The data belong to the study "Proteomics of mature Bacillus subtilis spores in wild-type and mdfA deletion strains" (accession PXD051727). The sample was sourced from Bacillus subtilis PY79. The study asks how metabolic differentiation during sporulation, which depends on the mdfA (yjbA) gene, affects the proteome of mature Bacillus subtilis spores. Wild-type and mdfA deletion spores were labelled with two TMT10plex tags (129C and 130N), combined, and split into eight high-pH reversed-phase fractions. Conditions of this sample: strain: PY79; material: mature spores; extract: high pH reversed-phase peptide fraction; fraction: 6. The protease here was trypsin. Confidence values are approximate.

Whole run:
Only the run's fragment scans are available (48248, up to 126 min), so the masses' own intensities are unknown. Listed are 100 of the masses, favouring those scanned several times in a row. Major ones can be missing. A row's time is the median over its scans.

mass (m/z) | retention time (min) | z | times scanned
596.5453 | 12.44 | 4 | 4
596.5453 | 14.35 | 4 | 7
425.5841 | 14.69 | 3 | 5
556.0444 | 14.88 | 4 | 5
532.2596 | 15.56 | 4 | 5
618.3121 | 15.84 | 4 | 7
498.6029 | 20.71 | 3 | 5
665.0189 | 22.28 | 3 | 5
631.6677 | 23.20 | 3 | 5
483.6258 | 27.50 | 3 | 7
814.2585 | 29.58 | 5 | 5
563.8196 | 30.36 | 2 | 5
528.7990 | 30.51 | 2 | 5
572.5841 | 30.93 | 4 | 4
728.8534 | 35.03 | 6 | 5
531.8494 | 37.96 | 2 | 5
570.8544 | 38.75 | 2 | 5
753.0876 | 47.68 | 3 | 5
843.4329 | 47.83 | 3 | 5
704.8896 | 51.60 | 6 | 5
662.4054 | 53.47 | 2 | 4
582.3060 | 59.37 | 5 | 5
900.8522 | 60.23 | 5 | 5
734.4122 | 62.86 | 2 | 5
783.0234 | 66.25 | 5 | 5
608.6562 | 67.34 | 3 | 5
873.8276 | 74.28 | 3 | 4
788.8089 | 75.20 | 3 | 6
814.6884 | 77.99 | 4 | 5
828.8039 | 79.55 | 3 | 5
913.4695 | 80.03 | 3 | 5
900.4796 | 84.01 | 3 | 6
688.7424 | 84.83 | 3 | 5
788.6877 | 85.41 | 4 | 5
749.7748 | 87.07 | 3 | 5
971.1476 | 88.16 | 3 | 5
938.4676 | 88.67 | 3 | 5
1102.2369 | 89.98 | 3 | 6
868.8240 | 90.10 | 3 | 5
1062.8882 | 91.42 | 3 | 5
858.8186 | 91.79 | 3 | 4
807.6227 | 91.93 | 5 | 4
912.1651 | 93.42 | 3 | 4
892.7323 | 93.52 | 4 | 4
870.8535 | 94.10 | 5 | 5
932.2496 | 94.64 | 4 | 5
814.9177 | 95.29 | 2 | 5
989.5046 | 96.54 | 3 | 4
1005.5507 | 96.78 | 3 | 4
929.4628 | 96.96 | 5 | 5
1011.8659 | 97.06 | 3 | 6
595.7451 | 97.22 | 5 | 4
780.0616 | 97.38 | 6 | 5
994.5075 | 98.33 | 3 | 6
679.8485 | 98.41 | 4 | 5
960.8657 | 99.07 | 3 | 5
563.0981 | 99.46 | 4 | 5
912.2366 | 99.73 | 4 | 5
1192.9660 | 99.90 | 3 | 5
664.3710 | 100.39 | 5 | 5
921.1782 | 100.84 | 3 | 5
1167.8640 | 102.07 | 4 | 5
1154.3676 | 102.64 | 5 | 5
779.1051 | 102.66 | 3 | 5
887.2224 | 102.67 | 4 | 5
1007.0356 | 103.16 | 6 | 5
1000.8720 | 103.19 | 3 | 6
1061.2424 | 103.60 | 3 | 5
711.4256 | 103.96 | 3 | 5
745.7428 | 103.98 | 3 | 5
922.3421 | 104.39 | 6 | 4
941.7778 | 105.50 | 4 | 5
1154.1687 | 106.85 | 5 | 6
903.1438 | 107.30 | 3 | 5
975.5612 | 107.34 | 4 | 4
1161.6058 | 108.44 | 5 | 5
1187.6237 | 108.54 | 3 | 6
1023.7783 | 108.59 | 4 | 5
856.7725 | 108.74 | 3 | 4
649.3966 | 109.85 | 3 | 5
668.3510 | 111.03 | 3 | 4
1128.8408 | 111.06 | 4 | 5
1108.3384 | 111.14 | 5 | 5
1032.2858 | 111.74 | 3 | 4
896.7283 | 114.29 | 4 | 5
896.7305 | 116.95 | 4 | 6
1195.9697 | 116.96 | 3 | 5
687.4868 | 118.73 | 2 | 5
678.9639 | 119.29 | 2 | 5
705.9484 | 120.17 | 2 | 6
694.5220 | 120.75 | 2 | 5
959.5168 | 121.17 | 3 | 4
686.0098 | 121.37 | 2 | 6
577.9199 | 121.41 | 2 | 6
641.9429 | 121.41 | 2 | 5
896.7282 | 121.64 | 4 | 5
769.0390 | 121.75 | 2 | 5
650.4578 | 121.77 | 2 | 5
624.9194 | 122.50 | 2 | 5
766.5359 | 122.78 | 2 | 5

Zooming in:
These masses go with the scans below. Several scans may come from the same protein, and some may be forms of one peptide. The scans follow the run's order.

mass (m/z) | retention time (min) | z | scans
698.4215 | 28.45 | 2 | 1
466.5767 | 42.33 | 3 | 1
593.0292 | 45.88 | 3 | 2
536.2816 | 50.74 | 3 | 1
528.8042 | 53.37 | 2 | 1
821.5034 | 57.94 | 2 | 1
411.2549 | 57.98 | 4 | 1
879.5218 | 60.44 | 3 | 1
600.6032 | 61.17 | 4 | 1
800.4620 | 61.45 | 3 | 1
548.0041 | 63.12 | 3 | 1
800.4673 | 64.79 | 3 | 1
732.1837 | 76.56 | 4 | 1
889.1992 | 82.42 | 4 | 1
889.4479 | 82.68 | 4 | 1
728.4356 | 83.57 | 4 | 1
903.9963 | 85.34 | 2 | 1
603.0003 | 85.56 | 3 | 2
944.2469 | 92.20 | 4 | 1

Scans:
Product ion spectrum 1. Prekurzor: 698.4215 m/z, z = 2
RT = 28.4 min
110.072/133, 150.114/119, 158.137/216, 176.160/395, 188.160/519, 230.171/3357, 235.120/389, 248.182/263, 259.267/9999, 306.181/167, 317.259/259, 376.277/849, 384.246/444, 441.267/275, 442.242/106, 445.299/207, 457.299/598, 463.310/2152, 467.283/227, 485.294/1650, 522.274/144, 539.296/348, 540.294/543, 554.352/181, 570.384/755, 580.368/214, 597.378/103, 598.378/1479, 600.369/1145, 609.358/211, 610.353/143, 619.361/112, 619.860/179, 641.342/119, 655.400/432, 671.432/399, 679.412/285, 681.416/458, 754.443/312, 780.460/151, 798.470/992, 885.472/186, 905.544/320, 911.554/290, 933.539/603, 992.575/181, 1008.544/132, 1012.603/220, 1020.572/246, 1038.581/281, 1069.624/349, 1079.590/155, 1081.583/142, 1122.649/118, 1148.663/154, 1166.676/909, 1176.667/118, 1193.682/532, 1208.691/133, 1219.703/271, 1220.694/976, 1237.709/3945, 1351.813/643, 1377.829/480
Assigned peaks: immonium H 110.072, whole tag 230.171, y_1 376.277, b_2 384.246, y_2-H2O 445.299, a_3 457.299, y_2 463.310, b_3-H2O 467.283, b_3 485.294, a_4 570.384, b_4-H2O 580.368, b_4 598.378, y_3 600.369, y_4-H2O 679.412, b_5-H2O 681.416, y_5-H2O 780.460, y_5 798.470, a_7 905.544, y_6 911.554, b_7 933.539, a_8 992.575, y_7 1012.603, b_8 1020.572, y_8 1069.624
Match: (tmt)-PGTITPHSK(tmt)
Confidence in the match: very strong, 99%
Protein: Elongation factor Tu (tuf, P33166)

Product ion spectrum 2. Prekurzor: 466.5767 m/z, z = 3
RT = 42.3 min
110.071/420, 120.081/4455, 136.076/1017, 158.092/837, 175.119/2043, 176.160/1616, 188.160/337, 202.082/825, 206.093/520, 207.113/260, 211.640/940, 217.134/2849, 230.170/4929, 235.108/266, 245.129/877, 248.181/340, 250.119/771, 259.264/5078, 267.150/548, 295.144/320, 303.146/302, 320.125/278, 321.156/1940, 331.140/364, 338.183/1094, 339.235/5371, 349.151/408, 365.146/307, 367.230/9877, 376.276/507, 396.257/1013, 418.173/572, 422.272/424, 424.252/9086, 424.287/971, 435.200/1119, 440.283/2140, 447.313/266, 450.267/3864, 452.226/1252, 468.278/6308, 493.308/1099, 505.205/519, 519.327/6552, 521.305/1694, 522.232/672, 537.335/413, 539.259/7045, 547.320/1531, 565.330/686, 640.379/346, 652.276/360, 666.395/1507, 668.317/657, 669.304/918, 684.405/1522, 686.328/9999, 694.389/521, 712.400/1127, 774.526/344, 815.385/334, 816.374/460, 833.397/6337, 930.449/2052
Assigned peaks: immonium H 110.071, immonium F 120.081, immonium Y 136.076, y_1-NH3 158.092, y_1 175.119, internal-SN 202.082, internal-FS-CO 207.113, internal-PF-CO 217.134, whole tag 230.170, internal-FS 235.108, internal-PF 245.129, internal-FF-CO 267.150, internal-FF 295.144, y_2-NH3 321.156, internal-FSN-H2O 331.140, y_2 338.183, a_1 339.235, internal-FSN 349.151, internal-SNY 365.146, b_1 367.230, y_3-NH3 435.200, a_2 440.283, b_2-H2O 450.267, y_3 452.226, b_2 468.278, y_4-NH3 522.232, a_3 537.335, y_4 539.259, b_3-H2O 547.320, b_3 565.330, y_5-H2O 668.317, y_5-NH3 669.304, a_4 684.405, y_5 686.328, b_4-H2O 694.389, b_4 712.400, y_6-H2O 815.385, y_6-NH3 816.374, y_6 833.397, y_7 930.449
Match: (tmt)-HTPFFSNYR
Confidence in the match: very strong, 99%
Protein: Elongation factor Tu (tuf, P33166)

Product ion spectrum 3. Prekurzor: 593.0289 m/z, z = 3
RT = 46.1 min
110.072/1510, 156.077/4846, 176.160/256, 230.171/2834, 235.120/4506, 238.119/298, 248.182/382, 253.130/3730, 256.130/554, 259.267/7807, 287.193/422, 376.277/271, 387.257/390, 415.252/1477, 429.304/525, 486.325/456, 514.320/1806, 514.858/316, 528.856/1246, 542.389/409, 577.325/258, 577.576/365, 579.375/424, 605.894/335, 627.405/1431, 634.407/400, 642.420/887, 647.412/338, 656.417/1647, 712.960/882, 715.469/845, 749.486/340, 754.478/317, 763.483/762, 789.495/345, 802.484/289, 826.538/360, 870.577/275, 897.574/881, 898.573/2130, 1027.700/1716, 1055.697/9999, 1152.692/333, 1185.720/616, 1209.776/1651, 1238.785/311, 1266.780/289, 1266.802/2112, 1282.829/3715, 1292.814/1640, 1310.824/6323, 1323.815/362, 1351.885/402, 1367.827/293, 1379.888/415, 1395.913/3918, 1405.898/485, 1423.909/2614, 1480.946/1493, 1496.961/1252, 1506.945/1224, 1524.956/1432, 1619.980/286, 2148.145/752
Assigned peaks: immonium H 110.072, y_1 156.077, whole tag 230.171, y_2-H2O 235.120, internal-PGT-H2O 238.119, y_2 253.130, internal-PGT 256.130, b_1 287.193, a_2 387.257, b_2 415.252, internal-AK(tmt) 429.304, a_3 486.325, b_3 514.320, internal-LAK(tmt) 542.389, b_4 627.405, a_6 1027.700, b_6 1055.697, b_8 1209.776, a_9 1282.829, b_9-H2O 1292.814, b_9 1310.824, a_10 1395.913, b_10-H2O 1405.898, b_10 1423.909, a_11 1496.961, b_11-H2O 1506.945, b_11 1524.956
Match: (tmt)-GQVLAK(tmt)PGTITPH
Confidence in the match: very strong, 99%
Protein: Elongation factor Tu (tuf, P33166)

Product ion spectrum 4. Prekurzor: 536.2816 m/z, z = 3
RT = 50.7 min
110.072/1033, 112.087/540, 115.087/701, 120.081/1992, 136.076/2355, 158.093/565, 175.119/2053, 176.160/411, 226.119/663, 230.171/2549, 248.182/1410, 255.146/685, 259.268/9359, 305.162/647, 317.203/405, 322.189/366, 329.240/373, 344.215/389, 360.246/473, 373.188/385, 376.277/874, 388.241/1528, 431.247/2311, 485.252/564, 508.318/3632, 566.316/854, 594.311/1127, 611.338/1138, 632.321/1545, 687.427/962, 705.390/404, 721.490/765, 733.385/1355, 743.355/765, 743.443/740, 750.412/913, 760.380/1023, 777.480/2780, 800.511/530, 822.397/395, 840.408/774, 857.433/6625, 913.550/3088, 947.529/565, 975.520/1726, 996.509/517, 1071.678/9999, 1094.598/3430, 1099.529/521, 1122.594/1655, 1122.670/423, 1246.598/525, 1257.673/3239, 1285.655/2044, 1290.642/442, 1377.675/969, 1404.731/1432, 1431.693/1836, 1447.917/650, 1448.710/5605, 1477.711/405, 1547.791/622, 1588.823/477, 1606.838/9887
Assigned peaks: immonium R-NH3 112.087, immonium F 120.081, immonium Y 136.076, y_1-NH3 158.093, y_1 175.119, whole tag 230.171, y_2-NH3 305.162, b_1 317.203, y_2 322.189, internal-PQF 373.188, b_2 431.247, y_3 485.252, a_3 566.316, b_3 594.311, y_4 632.321, b_4-NH3 733.385, y_5-NH3 743.355, b_4 750.412, y_5 760.380, y_6-NH3 840.408, y_6 857.433, a_6 947.529, b_6 975.520, y_7-NH3 996.509, a_7 1094.598, b_7 1122.594, b_8 1285.655, y_9 1290.642, prec 1606.838
Match: (tmt)-SNYRPQFYFR
Confidence in the match: very strong, 99%
Protein: Elongation factor Tu (tuf, P33166)

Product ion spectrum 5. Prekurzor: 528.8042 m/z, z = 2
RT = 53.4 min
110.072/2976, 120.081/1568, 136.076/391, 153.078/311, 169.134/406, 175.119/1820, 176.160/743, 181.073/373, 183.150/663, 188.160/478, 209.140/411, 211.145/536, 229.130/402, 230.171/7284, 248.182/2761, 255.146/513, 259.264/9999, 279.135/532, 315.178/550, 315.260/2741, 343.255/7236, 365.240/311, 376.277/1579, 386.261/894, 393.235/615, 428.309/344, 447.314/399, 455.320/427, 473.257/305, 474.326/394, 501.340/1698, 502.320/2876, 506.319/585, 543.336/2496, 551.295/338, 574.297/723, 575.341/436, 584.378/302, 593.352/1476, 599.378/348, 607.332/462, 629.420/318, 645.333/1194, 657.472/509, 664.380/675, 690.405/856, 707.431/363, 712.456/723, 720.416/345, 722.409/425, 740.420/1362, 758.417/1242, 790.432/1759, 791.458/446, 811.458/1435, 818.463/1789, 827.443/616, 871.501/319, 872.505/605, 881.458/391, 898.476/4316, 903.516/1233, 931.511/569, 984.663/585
Assigned peaks: immonium F 120.081, immonium Y 136.076, y_1 175.119, y_2-NH3 229.130, whole tag 230.171, a_1 365.240, b_1 393.235, b_2 506.319, y_5 551.295, b_3-H2O 575.341, b_3 593.352, y_6 664.380, b_4-H2O 722.409, b_4 740.420, b_5 811.458
Match: (tmt)-YLSFAAR
Confidence in the match: strong, 90%
Protein: Uncharacterized HTH-type transcriptional regulator YwbI (ywbI, P39592)

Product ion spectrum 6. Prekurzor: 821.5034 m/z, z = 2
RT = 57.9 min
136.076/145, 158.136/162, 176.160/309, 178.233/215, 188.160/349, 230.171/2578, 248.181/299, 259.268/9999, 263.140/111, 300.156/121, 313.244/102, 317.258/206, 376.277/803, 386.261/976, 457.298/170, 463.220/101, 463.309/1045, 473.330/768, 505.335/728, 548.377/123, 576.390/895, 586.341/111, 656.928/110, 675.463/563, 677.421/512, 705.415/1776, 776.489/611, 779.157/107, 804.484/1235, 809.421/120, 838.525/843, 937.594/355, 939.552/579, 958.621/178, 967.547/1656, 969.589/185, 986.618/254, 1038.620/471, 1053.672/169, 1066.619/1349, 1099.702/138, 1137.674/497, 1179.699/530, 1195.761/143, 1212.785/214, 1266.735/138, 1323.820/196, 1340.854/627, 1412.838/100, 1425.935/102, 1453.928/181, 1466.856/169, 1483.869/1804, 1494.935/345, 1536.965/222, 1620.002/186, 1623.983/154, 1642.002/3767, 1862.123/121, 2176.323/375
Assigned peaks: immonium Y 136.076, whole tag 230.171, internal-AEV 300.156, y_1 376.277, internal-AEVY 463.220, y_2 463.309, b_2 505.335, a_3 548.377, y_3 576.390, y_4 675.463, a_4 677.421, b_4 705.415, a_5 776.489, b_5 804.484, y_5 838.525, y_6 937.594, a_6 939.552, b_6 967.547, a_7 1038.620, b_7 1066.619, y_8 1137.674, b_8 1179.699, b_9 1266.735, y_9 1494.935, prec 1642.002
Match: FK(tmt)AEVYVLSK(tmt)
Confidence in the match: very strong, 99%
Protein: Elongation factor Tu (tuf, P33166)

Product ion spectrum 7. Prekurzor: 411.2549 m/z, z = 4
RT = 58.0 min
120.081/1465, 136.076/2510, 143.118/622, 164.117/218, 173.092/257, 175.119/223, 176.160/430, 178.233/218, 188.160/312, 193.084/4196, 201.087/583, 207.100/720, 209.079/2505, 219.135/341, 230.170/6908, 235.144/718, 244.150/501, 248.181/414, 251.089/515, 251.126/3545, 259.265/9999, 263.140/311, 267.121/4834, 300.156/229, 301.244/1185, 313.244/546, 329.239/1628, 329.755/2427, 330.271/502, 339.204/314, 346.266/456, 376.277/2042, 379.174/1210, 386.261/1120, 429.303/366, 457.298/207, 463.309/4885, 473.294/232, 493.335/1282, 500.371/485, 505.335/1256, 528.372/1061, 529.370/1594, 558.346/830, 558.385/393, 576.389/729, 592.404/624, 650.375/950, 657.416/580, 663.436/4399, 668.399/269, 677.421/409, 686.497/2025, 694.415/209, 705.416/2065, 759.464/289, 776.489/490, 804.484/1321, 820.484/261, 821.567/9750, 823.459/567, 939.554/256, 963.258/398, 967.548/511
Same neutral mass as scan 6, at another charge and at about the same time. Recurring here: scan 6's b_2, b_4, b_5, b_6, y_1, y_2 and y_3.
Assigned peaks: immonium F 120.081, immonium Y 136.076, whole tag 230.170, y_1 376.277, y_2 463.309, b_2 505.335, y_3-H2O 558.385, y_3 576.389, a_4 677.421, b_4 705.416, a_5 776.489, b_5 804.484, a_6 939.554, b_6 967.548
Match: FK(tmt)AEVYVLSK(tmt)
Confidence in the match: very strong, 99%
Protein: Elongation factor Tu (tuf, P33166)

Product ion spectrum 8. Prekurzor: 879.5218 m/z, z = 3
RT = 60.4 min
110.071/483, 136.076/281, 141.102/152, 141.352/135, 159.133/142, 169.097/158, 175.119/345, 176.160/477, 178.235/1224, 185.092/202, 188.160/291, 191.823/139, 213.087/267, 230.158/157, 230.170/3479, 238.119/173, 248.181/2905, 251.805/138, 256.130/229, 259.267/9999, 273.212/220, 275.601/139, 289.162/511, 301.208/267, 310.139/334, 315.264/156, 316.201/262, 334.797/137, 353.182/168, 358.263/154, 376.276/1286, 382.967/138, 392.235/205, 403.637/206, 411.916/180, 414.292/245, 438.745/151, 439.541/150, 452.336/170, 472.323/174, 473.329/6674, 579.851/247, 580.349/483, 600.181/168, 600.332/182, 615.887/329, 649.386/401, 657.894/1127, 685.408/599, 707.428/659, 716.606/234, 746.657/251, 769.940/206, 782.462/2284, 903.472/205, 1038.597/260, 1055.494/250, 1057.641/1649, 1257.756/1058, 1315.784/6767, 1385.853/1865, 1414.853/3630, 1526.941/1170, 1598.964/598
Assigned peaks: whole tag 230.170, internal-PAS-H2O 238.119, internal-PAS 256.130, a_1 273.212, b_1 301.208, internal-PPD 310.139, internal-PASP 353.182, y_1-H2O 358.263, y_1 376.276, b_2 414.292, y_2 473.329, b_7(2+) 579.851, b_7(2+) iso1 580.349, b_9-NH3(2+) 649.386, b_9(2+) 657.894, y_4 685.408, b_10(2+) 707.428, y_5 782.462, b_6 1057.641, b_8 1257.756, b_11 1526.941
Match: (tmt)-ALNK(tmt)GDTVGVIAPASPPDPK(tmt) with an M+2 precursor
Confidence in the match: very strong, 99%
Protein: Probable murein peptide carboxypeptidase (ykfA, O34851)

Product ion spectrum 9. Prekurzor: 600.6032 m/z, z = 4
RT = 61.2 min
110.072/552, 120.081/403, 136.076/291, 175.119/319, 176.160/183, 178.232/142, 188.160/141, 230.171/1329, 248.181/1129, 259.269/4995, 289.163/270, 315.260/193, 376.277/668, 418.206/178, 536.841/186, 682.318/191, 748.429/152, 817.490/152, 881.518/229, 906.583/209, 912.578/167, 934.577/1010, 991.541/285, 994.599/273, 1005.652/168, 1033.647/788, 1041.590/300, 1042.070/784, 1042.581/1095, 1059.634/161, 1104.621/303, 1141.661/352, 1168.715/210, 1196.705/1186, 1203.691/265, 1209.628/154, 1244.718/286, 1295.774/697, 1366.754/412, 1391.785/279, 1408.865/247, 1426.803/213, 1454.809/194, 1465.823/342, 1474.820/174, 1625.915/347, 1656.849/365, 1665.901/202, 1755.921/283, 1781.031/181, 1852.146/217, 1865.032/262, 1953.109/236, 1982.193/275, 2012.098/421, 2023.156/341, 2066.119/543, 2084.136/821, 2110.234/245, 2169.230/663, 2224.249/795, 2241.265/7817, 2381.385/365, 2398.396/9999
Assigned peaks: immonium F 120.081, immonium Y 136.076, y_1 175.119, whole tag 230.171, y_3 289.163, y_4 418.206, a_4 906.583, b_4 934.577, y_7 991.541, a_5 1005.652, b_5 1033.647, y_8 1104.621, a_6 1168.715, b_6 1196.705, y_9 1203.691, b_7 1295.774, y_10 1366.754, b_8 1408.865, y_11 1465.823, y_13 1665.901, b_11 1982.193, y_14 2023.156
Match: (tmt)-FK(tmt)AEVYVLSK(tmt)EEGGR
Confidence in the match: very strong, 99%
Protein: Elongation factor Tu (tuf, P33166)

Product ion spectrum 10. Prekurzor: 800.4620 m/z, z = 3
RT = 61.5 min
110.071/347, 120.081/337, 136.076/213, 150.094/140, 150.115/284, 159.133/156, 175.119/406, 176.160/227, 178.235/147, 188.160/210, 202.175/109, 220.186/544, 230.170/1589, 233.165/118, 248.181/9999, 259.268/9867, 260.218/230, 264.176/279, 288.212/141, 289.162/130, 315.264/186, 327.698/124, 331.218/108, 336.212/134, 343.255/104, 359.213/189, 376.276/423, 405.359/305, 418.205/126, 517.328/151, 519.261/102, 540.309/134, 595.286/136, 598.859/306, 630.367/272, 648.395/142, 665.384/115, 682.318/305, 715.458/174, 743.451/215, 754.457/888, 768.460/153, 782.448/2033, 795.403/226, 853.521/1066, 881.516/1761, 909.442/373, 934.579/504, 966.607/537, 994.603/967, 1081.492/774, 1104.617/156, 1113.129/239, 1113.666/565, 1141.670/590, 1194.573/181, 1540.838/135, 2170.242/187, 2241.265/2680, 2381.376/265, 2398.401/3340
The same neutral mass as scan 9, at another charge and at about the same time. Recurring here: that scan's b_4, y_1, y_3, y_4 and y_8.
Assigned peaks: immonium F 120.081, immonium Y 136.076, y_1 175.119, whole tag 230.170, y_3 289.162, y_4 418.205, b_5(2+) 517.328, b_6(2+) 598.859, b_7(2+) 648.395, b_4 934.579, y_8 1104.617
Match: (tmt)-FK(tmt)AEVYVLSK(tmt)EEGGR
Confidence in the match: strong, 90%
Protein: Elongation factor Tu (tuf, P33166)

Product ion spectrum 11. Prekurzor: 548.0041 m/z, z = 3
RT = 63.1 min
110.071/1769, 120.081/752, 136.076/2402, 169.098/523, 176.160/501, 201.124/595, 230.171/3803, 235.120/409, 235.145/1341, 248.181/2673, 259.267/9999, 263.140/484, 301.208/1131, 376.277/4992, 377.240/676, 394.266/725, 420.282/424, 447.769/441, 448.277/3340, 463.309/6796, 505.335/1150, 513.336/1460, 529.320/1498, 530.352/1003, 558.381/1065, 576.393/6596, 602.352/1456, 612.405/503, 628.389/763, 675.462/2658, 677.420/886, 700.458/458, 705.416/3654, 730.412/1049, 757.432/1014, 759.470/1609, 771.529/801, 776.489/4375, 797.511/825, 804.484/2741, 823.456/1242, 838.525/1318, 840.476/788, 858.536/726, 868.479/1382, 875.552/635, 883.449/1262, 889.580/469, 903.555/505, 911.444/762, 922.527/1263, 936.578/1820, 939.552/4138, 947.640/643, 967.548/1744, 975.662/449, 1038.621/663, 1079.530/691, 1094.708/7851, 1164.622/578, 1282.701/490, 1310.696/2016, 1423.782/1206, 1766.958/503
Same neutral mass as scan 7, in a different charge state, but 5 min later. The peaks in common include scan 7's b_2, b_4, b_5, b_6, y_1, y_2 and y_3.
Assigned peaks: immonium F 120.081, immonium Y 136.076, whole tag 230.171, y_1 376.277, y_2 463.309, b_2 505.335, y_3-H2O 558.381, y_3 576.393, y_4 675.462, a_4 677.420, b_4 705.416, a_5 776.489, b_5 804.484, y_5 838.525, a_6 939.552, b_6 967.548
Match: FK(tmt)AEVYVLSK(tmt)
Confidence in the match: very strong, 99%
Protein: Elongation factor Tu (tuf, P33166)

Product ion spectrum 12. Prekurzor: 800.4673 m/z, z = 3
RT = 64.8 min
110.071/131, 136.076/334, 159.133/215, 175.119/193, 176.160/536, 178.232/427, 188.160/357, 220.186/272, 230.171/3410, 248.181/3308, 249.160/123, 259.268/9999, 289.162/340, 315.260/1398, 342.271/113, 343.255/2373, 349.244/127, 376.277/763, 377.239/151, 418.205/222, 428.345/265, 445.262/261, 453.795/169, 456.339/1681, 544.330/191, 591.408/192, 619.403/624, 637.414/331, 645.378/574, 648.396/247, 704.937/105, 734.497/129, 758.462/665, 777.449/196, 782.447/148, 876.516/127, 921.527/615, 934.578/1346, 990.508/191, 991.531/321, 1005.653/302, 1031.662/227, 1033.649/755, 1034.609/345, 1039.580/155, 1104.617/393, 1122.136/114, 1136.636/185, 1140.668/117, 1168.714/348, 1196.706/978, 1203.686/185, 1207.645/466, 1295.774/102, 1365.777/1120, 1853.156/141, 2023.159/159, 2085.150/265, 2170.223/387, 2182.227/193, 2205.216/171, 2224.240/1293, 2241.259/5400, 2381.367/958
The same neutral mass as scan 9, at another charge, but 4 min later. The peaks in common include scan 9's b_7, y_1, y_3, y_4, y_7, y_8, y_9 and y_14.
Assigned peaks: immonium Y 136.076, y_1 175.119, whole tag 230.171, y_3 289.162, a_1 349.244, b_1 377.239, y_4 418.205, b_7(2+) 648.396, b_8(2+) 704.937, b_2 734.497, b_4 934.578, y_7 991.531, a_5 1005.653, b_5 1033.649, y_8 1104.617, a_6 1168.714, b_6 1196.706, y_9 1203.686, b_7 1295.774, b_10 1853.156, y_14 2023.159
Match: (tmt)-FK(tmt)AEVYVLSK(tmt)EEGGR
Confidence in the match: strong, 90%
Protein: Elongation factor Tu (tuf, P33166)

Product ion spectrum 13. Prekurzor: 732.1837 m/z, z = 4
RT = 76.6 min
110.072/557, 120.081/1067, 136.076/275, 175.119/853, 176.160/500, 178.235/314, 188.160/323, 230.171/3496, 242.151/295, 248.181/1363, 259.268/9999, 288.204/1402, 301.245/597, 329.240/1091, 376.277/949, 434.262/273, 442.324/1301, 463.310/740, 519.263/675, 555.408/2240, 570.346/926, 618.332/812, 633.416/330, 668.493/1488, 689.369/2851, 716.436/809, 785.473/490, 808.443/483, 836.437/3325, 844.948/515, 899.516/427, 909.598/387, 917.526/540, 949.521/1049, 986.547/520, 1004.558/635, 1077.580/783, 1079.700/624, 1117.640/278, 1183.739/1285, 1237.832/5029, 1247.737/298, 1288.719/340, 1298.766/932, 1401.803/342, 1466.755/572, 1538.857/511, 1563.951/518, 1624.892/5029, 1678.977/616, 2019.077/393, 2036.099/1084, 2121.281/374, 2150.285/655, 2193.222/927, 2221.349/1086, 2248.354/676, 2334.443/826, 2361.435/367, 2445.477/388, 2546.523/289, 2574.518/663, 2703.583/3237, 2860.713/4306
Assigned peaks: y_1 175.119, whole tag 230.171, y_2 288.204, a_1 301.245, b_1 329.240, b_2 442.324, b_3 555.408, internal-PK(tmt)D 570.346, b_4 668.493, y_12-NH3(2+) 836.437, y_12(2+) 844.948, y_8-CH4SO 1183.739, b_7 1237.832, y_8 1247.737, y_9-CH4SO 1298.766, b_10 1563.951, y_12-CH4SO 1624.892, b_11 1678.977, b_13 2150.285, b_16-CH4SO 2445.477, b_17-CH4SO 2574.518
Match: (tmt)-VLLIPK(tmt)DPNDDK(tmt)NVIM(ox)EIR
Confidence in the match: very strong, 99%
Protein: Peptide chain release factor 1 (prfA, P45872)

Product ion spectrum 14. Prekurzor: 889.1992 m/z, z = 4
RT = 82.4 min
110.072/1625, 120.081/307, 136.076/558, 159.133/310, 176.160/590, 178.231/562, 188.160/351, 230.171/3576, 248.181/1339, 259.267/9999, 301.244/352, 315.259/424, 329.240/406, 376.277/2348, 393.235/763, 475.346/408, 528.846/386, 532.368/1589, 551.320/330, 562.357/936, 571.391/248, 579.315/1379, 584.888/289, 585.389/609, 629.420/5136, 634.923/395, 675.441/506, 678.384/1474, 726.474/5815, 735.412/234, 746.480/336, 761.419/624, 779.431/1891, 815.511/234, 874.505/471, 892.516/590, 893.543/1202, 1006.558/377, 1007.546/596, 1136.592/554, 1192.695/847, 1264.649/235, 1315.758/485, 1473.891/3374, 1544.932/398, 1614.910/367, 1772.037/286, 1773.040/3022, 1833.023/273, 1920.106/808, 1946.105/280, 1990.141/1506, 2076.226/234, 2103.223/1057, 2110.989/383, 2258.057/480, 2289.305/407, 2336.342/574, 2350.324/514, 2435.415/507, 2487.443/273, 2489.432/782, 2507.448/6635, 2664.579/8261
Assigned peaks: immonium H 110.072, immonium F 120.081, immonium Y 136.076, whole tag 230.171, y_1 376.277, b_1 393.235, y_2 475.346, y_3 532.368, a_2 551.320, b_2 579.315, y_4 629.420, b_3 678.384, y_5 726.474, b_4-H2O 761.419, b_4 779.431, b_5-H2O 874.505, b_5 892.516, b_6 1007.546, b_7 1136.592, b_8 1264.649, b_15 2110.989, b_16 2258.057
Match: (tmt)-YWVTLN(deam)EQNYNFNHGFITAM(ox)HPPGVK(tmt) with an M+1 precursor
Confidence in the match: strong, 85%
Protein: Aryl-phospho-beta-D-glucosidase BglC (bglC, P42403)

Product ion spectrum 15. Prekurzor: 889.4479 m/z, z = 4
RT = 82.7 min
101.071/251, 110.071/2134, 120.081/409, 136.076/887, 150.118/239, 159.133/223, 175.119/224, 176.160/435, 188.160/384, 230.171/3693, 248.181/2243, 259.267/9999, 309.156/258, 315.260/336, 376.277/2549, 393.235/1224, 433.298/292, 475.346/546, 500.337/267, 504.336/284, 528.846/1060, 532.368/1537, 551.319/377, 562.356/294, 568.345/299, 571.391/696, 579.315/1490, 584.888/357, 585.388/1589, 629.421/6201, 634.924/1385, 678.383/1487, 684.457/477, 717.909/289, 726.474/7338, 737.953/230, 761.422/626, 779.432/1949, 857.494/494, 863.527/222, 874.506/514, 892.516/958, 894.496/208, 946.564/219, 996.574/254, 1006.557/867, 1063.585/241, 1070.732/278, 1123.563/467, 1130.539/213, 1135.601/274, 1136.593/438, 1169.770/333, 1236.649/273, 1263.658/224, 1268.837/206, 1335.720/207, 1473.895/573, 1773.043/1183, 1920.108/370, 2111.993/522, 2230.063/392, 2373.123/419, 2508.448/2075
Assigned peaks: immonium Q 101.071, immonium H 110.071, immonium F 120.081, immonium Y 136.076, whole tag 230.171, y_1 376.277, b_1 393.235, y_2 475.346, y_3 532.368, a_2 551.319, b_2 579.315, y_4 629.421, b_3 678.383, y_5 726.474, b_4-H2O 761.422, b_4 779.432, y_6 863.527, b_5-H2O 874.506, b_5 892.516, y_7-CH4SO 946.564, b_6 1006.557, b_7 1135.601, b_8 1263.658
Match: (tmt)-YWVTLNEQNYNFN(deam)HGFITAM(ox)HPPGVK(tmt) with an M+2 precursor
Confidence in the match: very weak, 30%
Lower-ranked matches: (tmt)-YWVTLNEQNYN(deam)FNHGFITAM(ox)HPPGVK(tmt) with an M+2 precursor, very weak, 25%; (tmt)-YWVTLNEQN(deam)YNFNHGFITAM(ox)HPPGVK(tmt) with an M+2 precursor, very weak, 25%; (tmt)-YWVTLNEQNYNFNHGFITAM(ox)HPPGVK(tmt) with an M+3 precursor, very weak, 5%
The extra dalton could be deamidation or an isotope peak.
Protein: Aryl-phospho-beta-D-glucosidase BglC (bglC, P42403)

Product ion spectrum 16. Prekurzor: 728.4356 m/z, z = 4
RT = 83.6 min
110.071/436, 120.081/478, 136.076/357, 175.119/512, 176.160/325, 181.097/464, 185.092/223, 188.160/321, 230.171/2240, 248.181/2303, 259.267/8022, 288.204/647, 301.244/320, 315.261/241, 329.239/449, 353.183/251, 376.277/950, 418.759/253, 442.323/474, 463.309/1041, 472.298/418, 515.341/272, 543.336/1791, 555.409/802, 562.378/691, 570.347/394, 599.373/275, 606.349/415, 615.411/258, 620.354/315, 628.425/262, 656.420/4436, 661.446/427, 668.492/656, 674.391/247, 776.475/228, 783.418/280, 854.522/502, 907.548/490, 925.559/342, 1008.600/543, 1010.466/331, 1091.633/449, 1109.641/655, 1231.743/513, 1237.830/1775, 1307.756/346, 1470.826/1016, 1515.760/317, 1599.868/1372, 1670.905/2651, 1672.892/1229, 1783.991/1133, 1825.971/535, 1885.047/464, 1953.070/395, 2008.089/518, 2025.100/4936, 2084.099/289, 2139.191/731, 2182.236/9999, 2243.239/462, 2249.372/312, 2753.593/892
Assigned peaks: y_1 175.119, whole tag 230.171, y_2 288.204, a_1 301.244, b_1 329.239, b_2 442.323, b_3 555.409, b_4 668.492, y_8 1231.743, b_7 1237.830, y_12 1672.892
Match: (tmt)-VLLIPK(tmt)DPNDDK(tmt)NVIMEIR with an M+1 precursor
Confidence in the match: strong, 90%
Protein: Peptide chain release factor 1 (prfA, P45872)

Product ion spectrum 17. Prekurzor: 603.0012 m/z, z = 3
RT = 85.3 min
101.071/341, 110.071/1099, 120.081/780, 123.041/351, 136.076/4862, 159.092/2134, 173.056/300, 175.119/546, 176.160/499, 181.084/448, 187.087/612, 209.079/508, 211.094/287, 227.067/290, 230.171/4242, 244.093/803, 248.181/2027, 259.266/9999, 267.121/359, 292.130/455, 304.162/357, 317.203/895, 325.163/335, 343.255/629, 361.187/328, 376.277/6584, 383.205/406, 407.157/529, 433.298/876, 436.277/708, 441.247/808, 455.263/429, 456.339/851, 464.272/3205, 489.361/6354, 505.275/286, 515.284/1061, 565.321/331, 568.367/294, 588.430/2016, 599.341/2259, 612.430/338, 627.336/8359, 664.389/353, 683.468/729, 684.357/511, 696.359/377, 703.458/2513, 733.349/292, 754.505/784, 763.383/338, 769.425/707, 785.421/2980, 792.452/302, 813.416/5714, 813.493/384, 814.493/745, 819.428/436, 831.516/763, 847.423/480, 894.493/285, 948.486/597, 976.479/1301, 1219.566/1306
Assigned peaks: immonium Q 101.071, immonium F 120.081, immonium Y 136.076, immonium W 159.092, whole tag 230.171, internal-QD 244.093, internal-YQ 292.130, b_1 317.203, y_1 376.277, internal-YQD 407.157, a_2 436.277, b_2 464.272, y_2 489.361, y_3 588.430, a_3 599.341, b_3 627.336, y_4 703.458, a_4 785.421, b_4 813.416, y_5-NH3 814.493, y_5 831.516, a_5 948.486, b_5 976.479, b_7 1219.566
Match: (tmt)-SFYWYQDVIK(tmt)
Confidence in the match: very strong, 99%
Protein: Aryl-phospho-beta-D-glucosidase BglC (bglC, P42403)

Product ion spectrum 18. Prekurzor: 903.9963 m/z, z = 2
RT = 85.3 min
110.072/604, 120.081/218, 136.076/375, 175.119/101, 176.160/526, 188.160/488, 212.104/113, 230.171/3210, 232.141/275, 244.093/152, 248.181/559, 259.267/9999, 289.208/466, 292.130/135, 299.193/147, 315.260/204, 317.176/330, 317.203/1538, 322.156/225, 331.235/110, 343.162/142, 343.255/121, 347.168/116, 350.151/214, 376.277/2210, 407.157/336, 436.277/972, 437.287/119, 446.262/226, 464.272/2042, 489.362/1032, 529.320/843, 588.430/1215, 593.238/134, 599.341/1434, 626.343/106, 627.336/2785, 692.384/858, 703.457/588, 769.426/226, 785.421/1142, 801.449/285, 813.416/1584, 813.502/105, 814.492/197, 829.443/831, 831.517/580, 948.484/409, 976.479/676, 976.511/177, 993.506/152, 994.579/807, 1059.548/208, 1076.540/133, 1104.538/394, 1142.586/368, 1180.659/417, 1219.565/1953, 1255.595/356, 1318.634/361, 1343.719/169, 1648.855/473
The same neutral mass as scan 17, in a different charge state and at about the same time. The peaks in common include scan 17's b_4, b_5, b_7, y_1, y_2, y_3, y_4 and y_5.
Assigned peaks: immonium F 120.081, immonium Y 136.076, whole tag 230.171, internal-QD 244.093, a_1 289.208, internal-YQ 292.130, b_1 317.203, internal-YW-CO 322.156, internal-QDV 343.162, internal-YW 350.151, y_1 376.277, internal-YQD 407.157, a_2 436.277, b_2-H2O 446.262, b_2 464.272, y_2 489.362, y_3 588.430, internal-WYQD 593.238, a_3 599.341, b_3 627.336, y_4 703.457, a_4 785.421, b_4 813.416, y_5-H2O 813.502, y_5-NH3 814.492, y_5 831.517, a_5 948.484, b_5 976.479, y_6 994.579, a_6 1076.540, b_6 1104.538, y_7 1180.659, b_7 1219.565, b_8 1318.634, y_8 1343.719
Match: (tmt)-SFYWYQDVIK(tmt)
Confidence in the match: very strong, 99%
Protein: Aryl-phospho-beta-D-glucosidase BglC (bglC, P42403)

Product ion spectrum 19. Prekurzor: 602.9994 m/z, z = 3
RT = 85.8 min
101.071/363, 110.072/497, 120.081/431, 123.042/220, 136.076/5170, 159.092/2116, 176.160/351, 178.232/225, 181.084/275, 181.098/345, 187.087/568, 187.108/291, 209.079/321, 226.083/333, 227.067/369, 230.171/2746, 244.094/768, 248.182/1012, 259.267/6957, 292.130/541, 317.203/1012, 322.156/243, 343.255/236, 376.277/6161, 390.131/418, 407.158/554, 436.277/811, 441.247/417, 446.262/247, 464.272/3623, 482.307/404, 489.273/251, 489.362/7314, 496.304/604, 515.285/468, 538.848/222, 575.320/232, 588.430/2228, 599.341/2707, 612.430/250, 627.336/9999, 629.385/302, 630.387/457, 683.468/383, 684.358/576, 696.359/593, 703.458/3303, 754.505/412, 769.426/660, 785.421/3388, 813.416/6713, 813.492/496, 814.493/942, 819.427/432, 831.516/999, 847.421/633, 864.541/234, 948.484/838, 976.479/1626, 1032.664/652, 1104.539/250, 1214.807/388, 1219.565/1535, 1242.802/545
The same neutral mass as scan 18, in a different charge state and at about the same time. Shared peaks include that scan's b_5, b_6, b_7, y_1, y_2, y_3, y_4 and y_5.
Assigned peaks: immonium Q 101.071, immonium F 120.081, immonium Y 136.076, immonium W 159.092, whole tag 230.171, internal-QD 244.094, internal-YQ 292.130, b_1 317.203, y_1 376.277, internal-YQD 407.158, a_2 436.277, b_2-H2O 446.262, b_2 464.272, y_2 489.362, y_3 588.430, a_3 599.341, b_3 627.336, y_4 703.458, a_4 785.421, b_4 813.416, y_5-NH3 814.493, y_5 831.516, a_5 948.484, b_5 976.479, b_6 1104.539, b_7 1219.565
Match: (tmt)-SFYWYQDVIK(tmt)
Confidence in the match: very strong, 99%
Protein: Aryl-phospho-beta-D-glucosidase BglC (bglC, P42403)

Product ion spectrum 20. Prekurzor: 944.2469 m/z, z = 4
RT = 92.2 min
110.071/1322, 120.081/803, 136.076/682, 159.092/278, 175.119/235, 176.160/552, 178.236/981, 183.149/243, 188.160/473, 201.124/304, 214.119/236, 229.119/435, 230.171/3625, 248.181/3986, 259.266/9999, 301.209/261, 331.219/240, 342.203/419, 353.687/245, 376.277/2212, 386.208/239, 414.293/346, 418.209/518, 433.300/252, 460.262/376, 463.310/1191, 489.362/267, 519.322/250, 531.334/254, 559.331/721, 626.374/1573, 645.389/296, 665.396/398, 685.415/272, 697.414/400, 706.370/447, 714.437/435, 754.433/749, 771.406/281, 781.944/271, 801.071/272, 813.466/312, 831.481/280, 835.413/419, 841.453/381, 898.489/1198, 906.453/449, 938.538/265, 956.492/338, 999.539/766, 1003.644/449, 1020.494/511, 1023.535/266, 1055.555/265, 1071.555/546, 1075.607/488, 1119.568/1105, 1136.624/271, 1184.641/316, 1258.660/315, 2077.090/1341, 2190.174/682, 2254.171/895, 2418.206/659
Assigned peaks: immonium F 120.081, immonium Y 136.076, whole tag 230.171, b_1 331.219, y_1 376.277, internal-ANVT 386.208, b_2 460.262, y_2 463.310, a_3 531.334, b_3 559.331, y_3 626.374, y_4 697.414, b_4 706.370, y_5 754.433, b_5 835.413, y_7 898.489, b_6 906.453, b_7-CH4SO 956.492, y_8 999.539, b_7 1020.494, y_25(3+) 1023.535, b_16(2+) 1071.555, b_8 1119.568, b_18(2+) 1184.641, prec(3+) 1258.660
Match: (tmt)-TEVM(ox)EANVTGTGGYK(tmt)EIIFM(ox)ITGSGAYSK(tmt)
Confidence in the match: very strong, 99%
Protein: Peptide chain release factor 1 (prfA, P45872)

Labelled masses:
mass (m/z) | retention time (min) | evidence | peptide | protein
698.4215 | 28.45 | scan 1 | (tmt)-PGTITPHSK(tmt) | tuf
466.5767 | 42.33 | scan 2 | (tmt)-HTPFFSNYR | tuf
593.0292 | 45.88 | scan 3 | (tmt)-GQVLAK(tmt)PGTITPH | tuf
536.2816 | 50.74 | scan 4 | (tmt)-SNYRPQFYFR | tuf
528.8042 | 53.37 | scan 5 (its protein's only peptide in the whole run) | (tmt)-YLSFAAR | ywbI (rests on one peptide)
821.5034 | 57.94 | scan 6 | FK(tmt)AEVYVLSK(tmt) | tuf
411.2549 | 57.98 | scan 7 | FK(tmt)AEVYVLSK(tmt) | tuf
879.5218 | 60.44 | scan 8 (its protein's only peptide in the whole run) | (tmt)-ALNK(tmt)GDTVGVIAPASPPDPK(tmt) with an M+2 precursor | ykfA (rests on one peptide)
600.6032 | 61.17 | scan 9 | (tmt)-FK(tmt)AEVYVLSK(tmt)EEGGR | tuf
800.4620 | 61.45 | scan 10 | (tmt)-FK(tmt)AEVYVLSK(tmt)EEGGR | tuf
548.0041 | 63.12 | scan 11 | FK(tmt)AEVYVLSK(tmt) | tuf
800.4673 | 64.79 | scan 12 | (tmt)-FK(tmt)AEVYVLSK(tmt)EEGGR | tuf
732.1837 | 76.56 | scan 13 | (tmt)-VLLIPK(tmt)DPNDDK(tmt)NVIM(ox)EIR | prfA
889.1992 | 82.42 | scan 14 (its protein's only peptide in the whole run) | (tmt)-YWVTLN(deam)EQNYNFNHGFITAM(ox)HPPGVK(tmt) with an M+1 precursor | bglC (rests on one peptide)
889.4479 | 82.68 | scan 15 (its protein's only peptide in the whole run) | (tmt)-YWVTLNEQNYNFN(deam)HGFITAM(ox)HPPGVK(tmt) with an M+2 precursor (uncertain) | bglC (rests on one peptide)
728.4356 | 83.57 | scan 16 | (tmt)-VLLIPK(tmt)DPNDDK(tmt)NVIMEIR with an M+1 precursor | prfA
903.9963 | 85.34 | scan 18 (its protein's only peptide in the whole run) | (tmt)-SFYWYQDVIK(tmt) | bglC (rests on one peptide)
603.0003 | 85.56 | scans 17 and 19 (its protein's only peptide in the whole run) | (tmt)-SFYWYQDVIK(tmt) | bglC (rests on one peptide)
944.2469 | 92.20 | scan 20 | (tmt)-TEVM(ox)EANVTGTGGYK(tmt)EIIFM(ox)ITGSGAYSK(tmt) | prfA

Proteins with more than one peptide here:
- Scans 1, 2, 3, 4, 6, 7, 9, 10, 11 and 12: 6 peptides of Elongation factor Tu (tuf, P33166). These scans cover residues 292-336 of its 396 residues.
- Scans 13, 16 and 20: 2 peptides of Peptide chain release factor 1 (prfA, P45872). These scans cover residues 97-115 and 145-173 of its 356 residues.
- Scans 14, 15, 17, 18 and 19: 2 peptides of Aryl-phospho-beta-D-glucosidase BglC (bglC, P42403). These scans cover residues 164-189 and 462-471 of its 477 residues.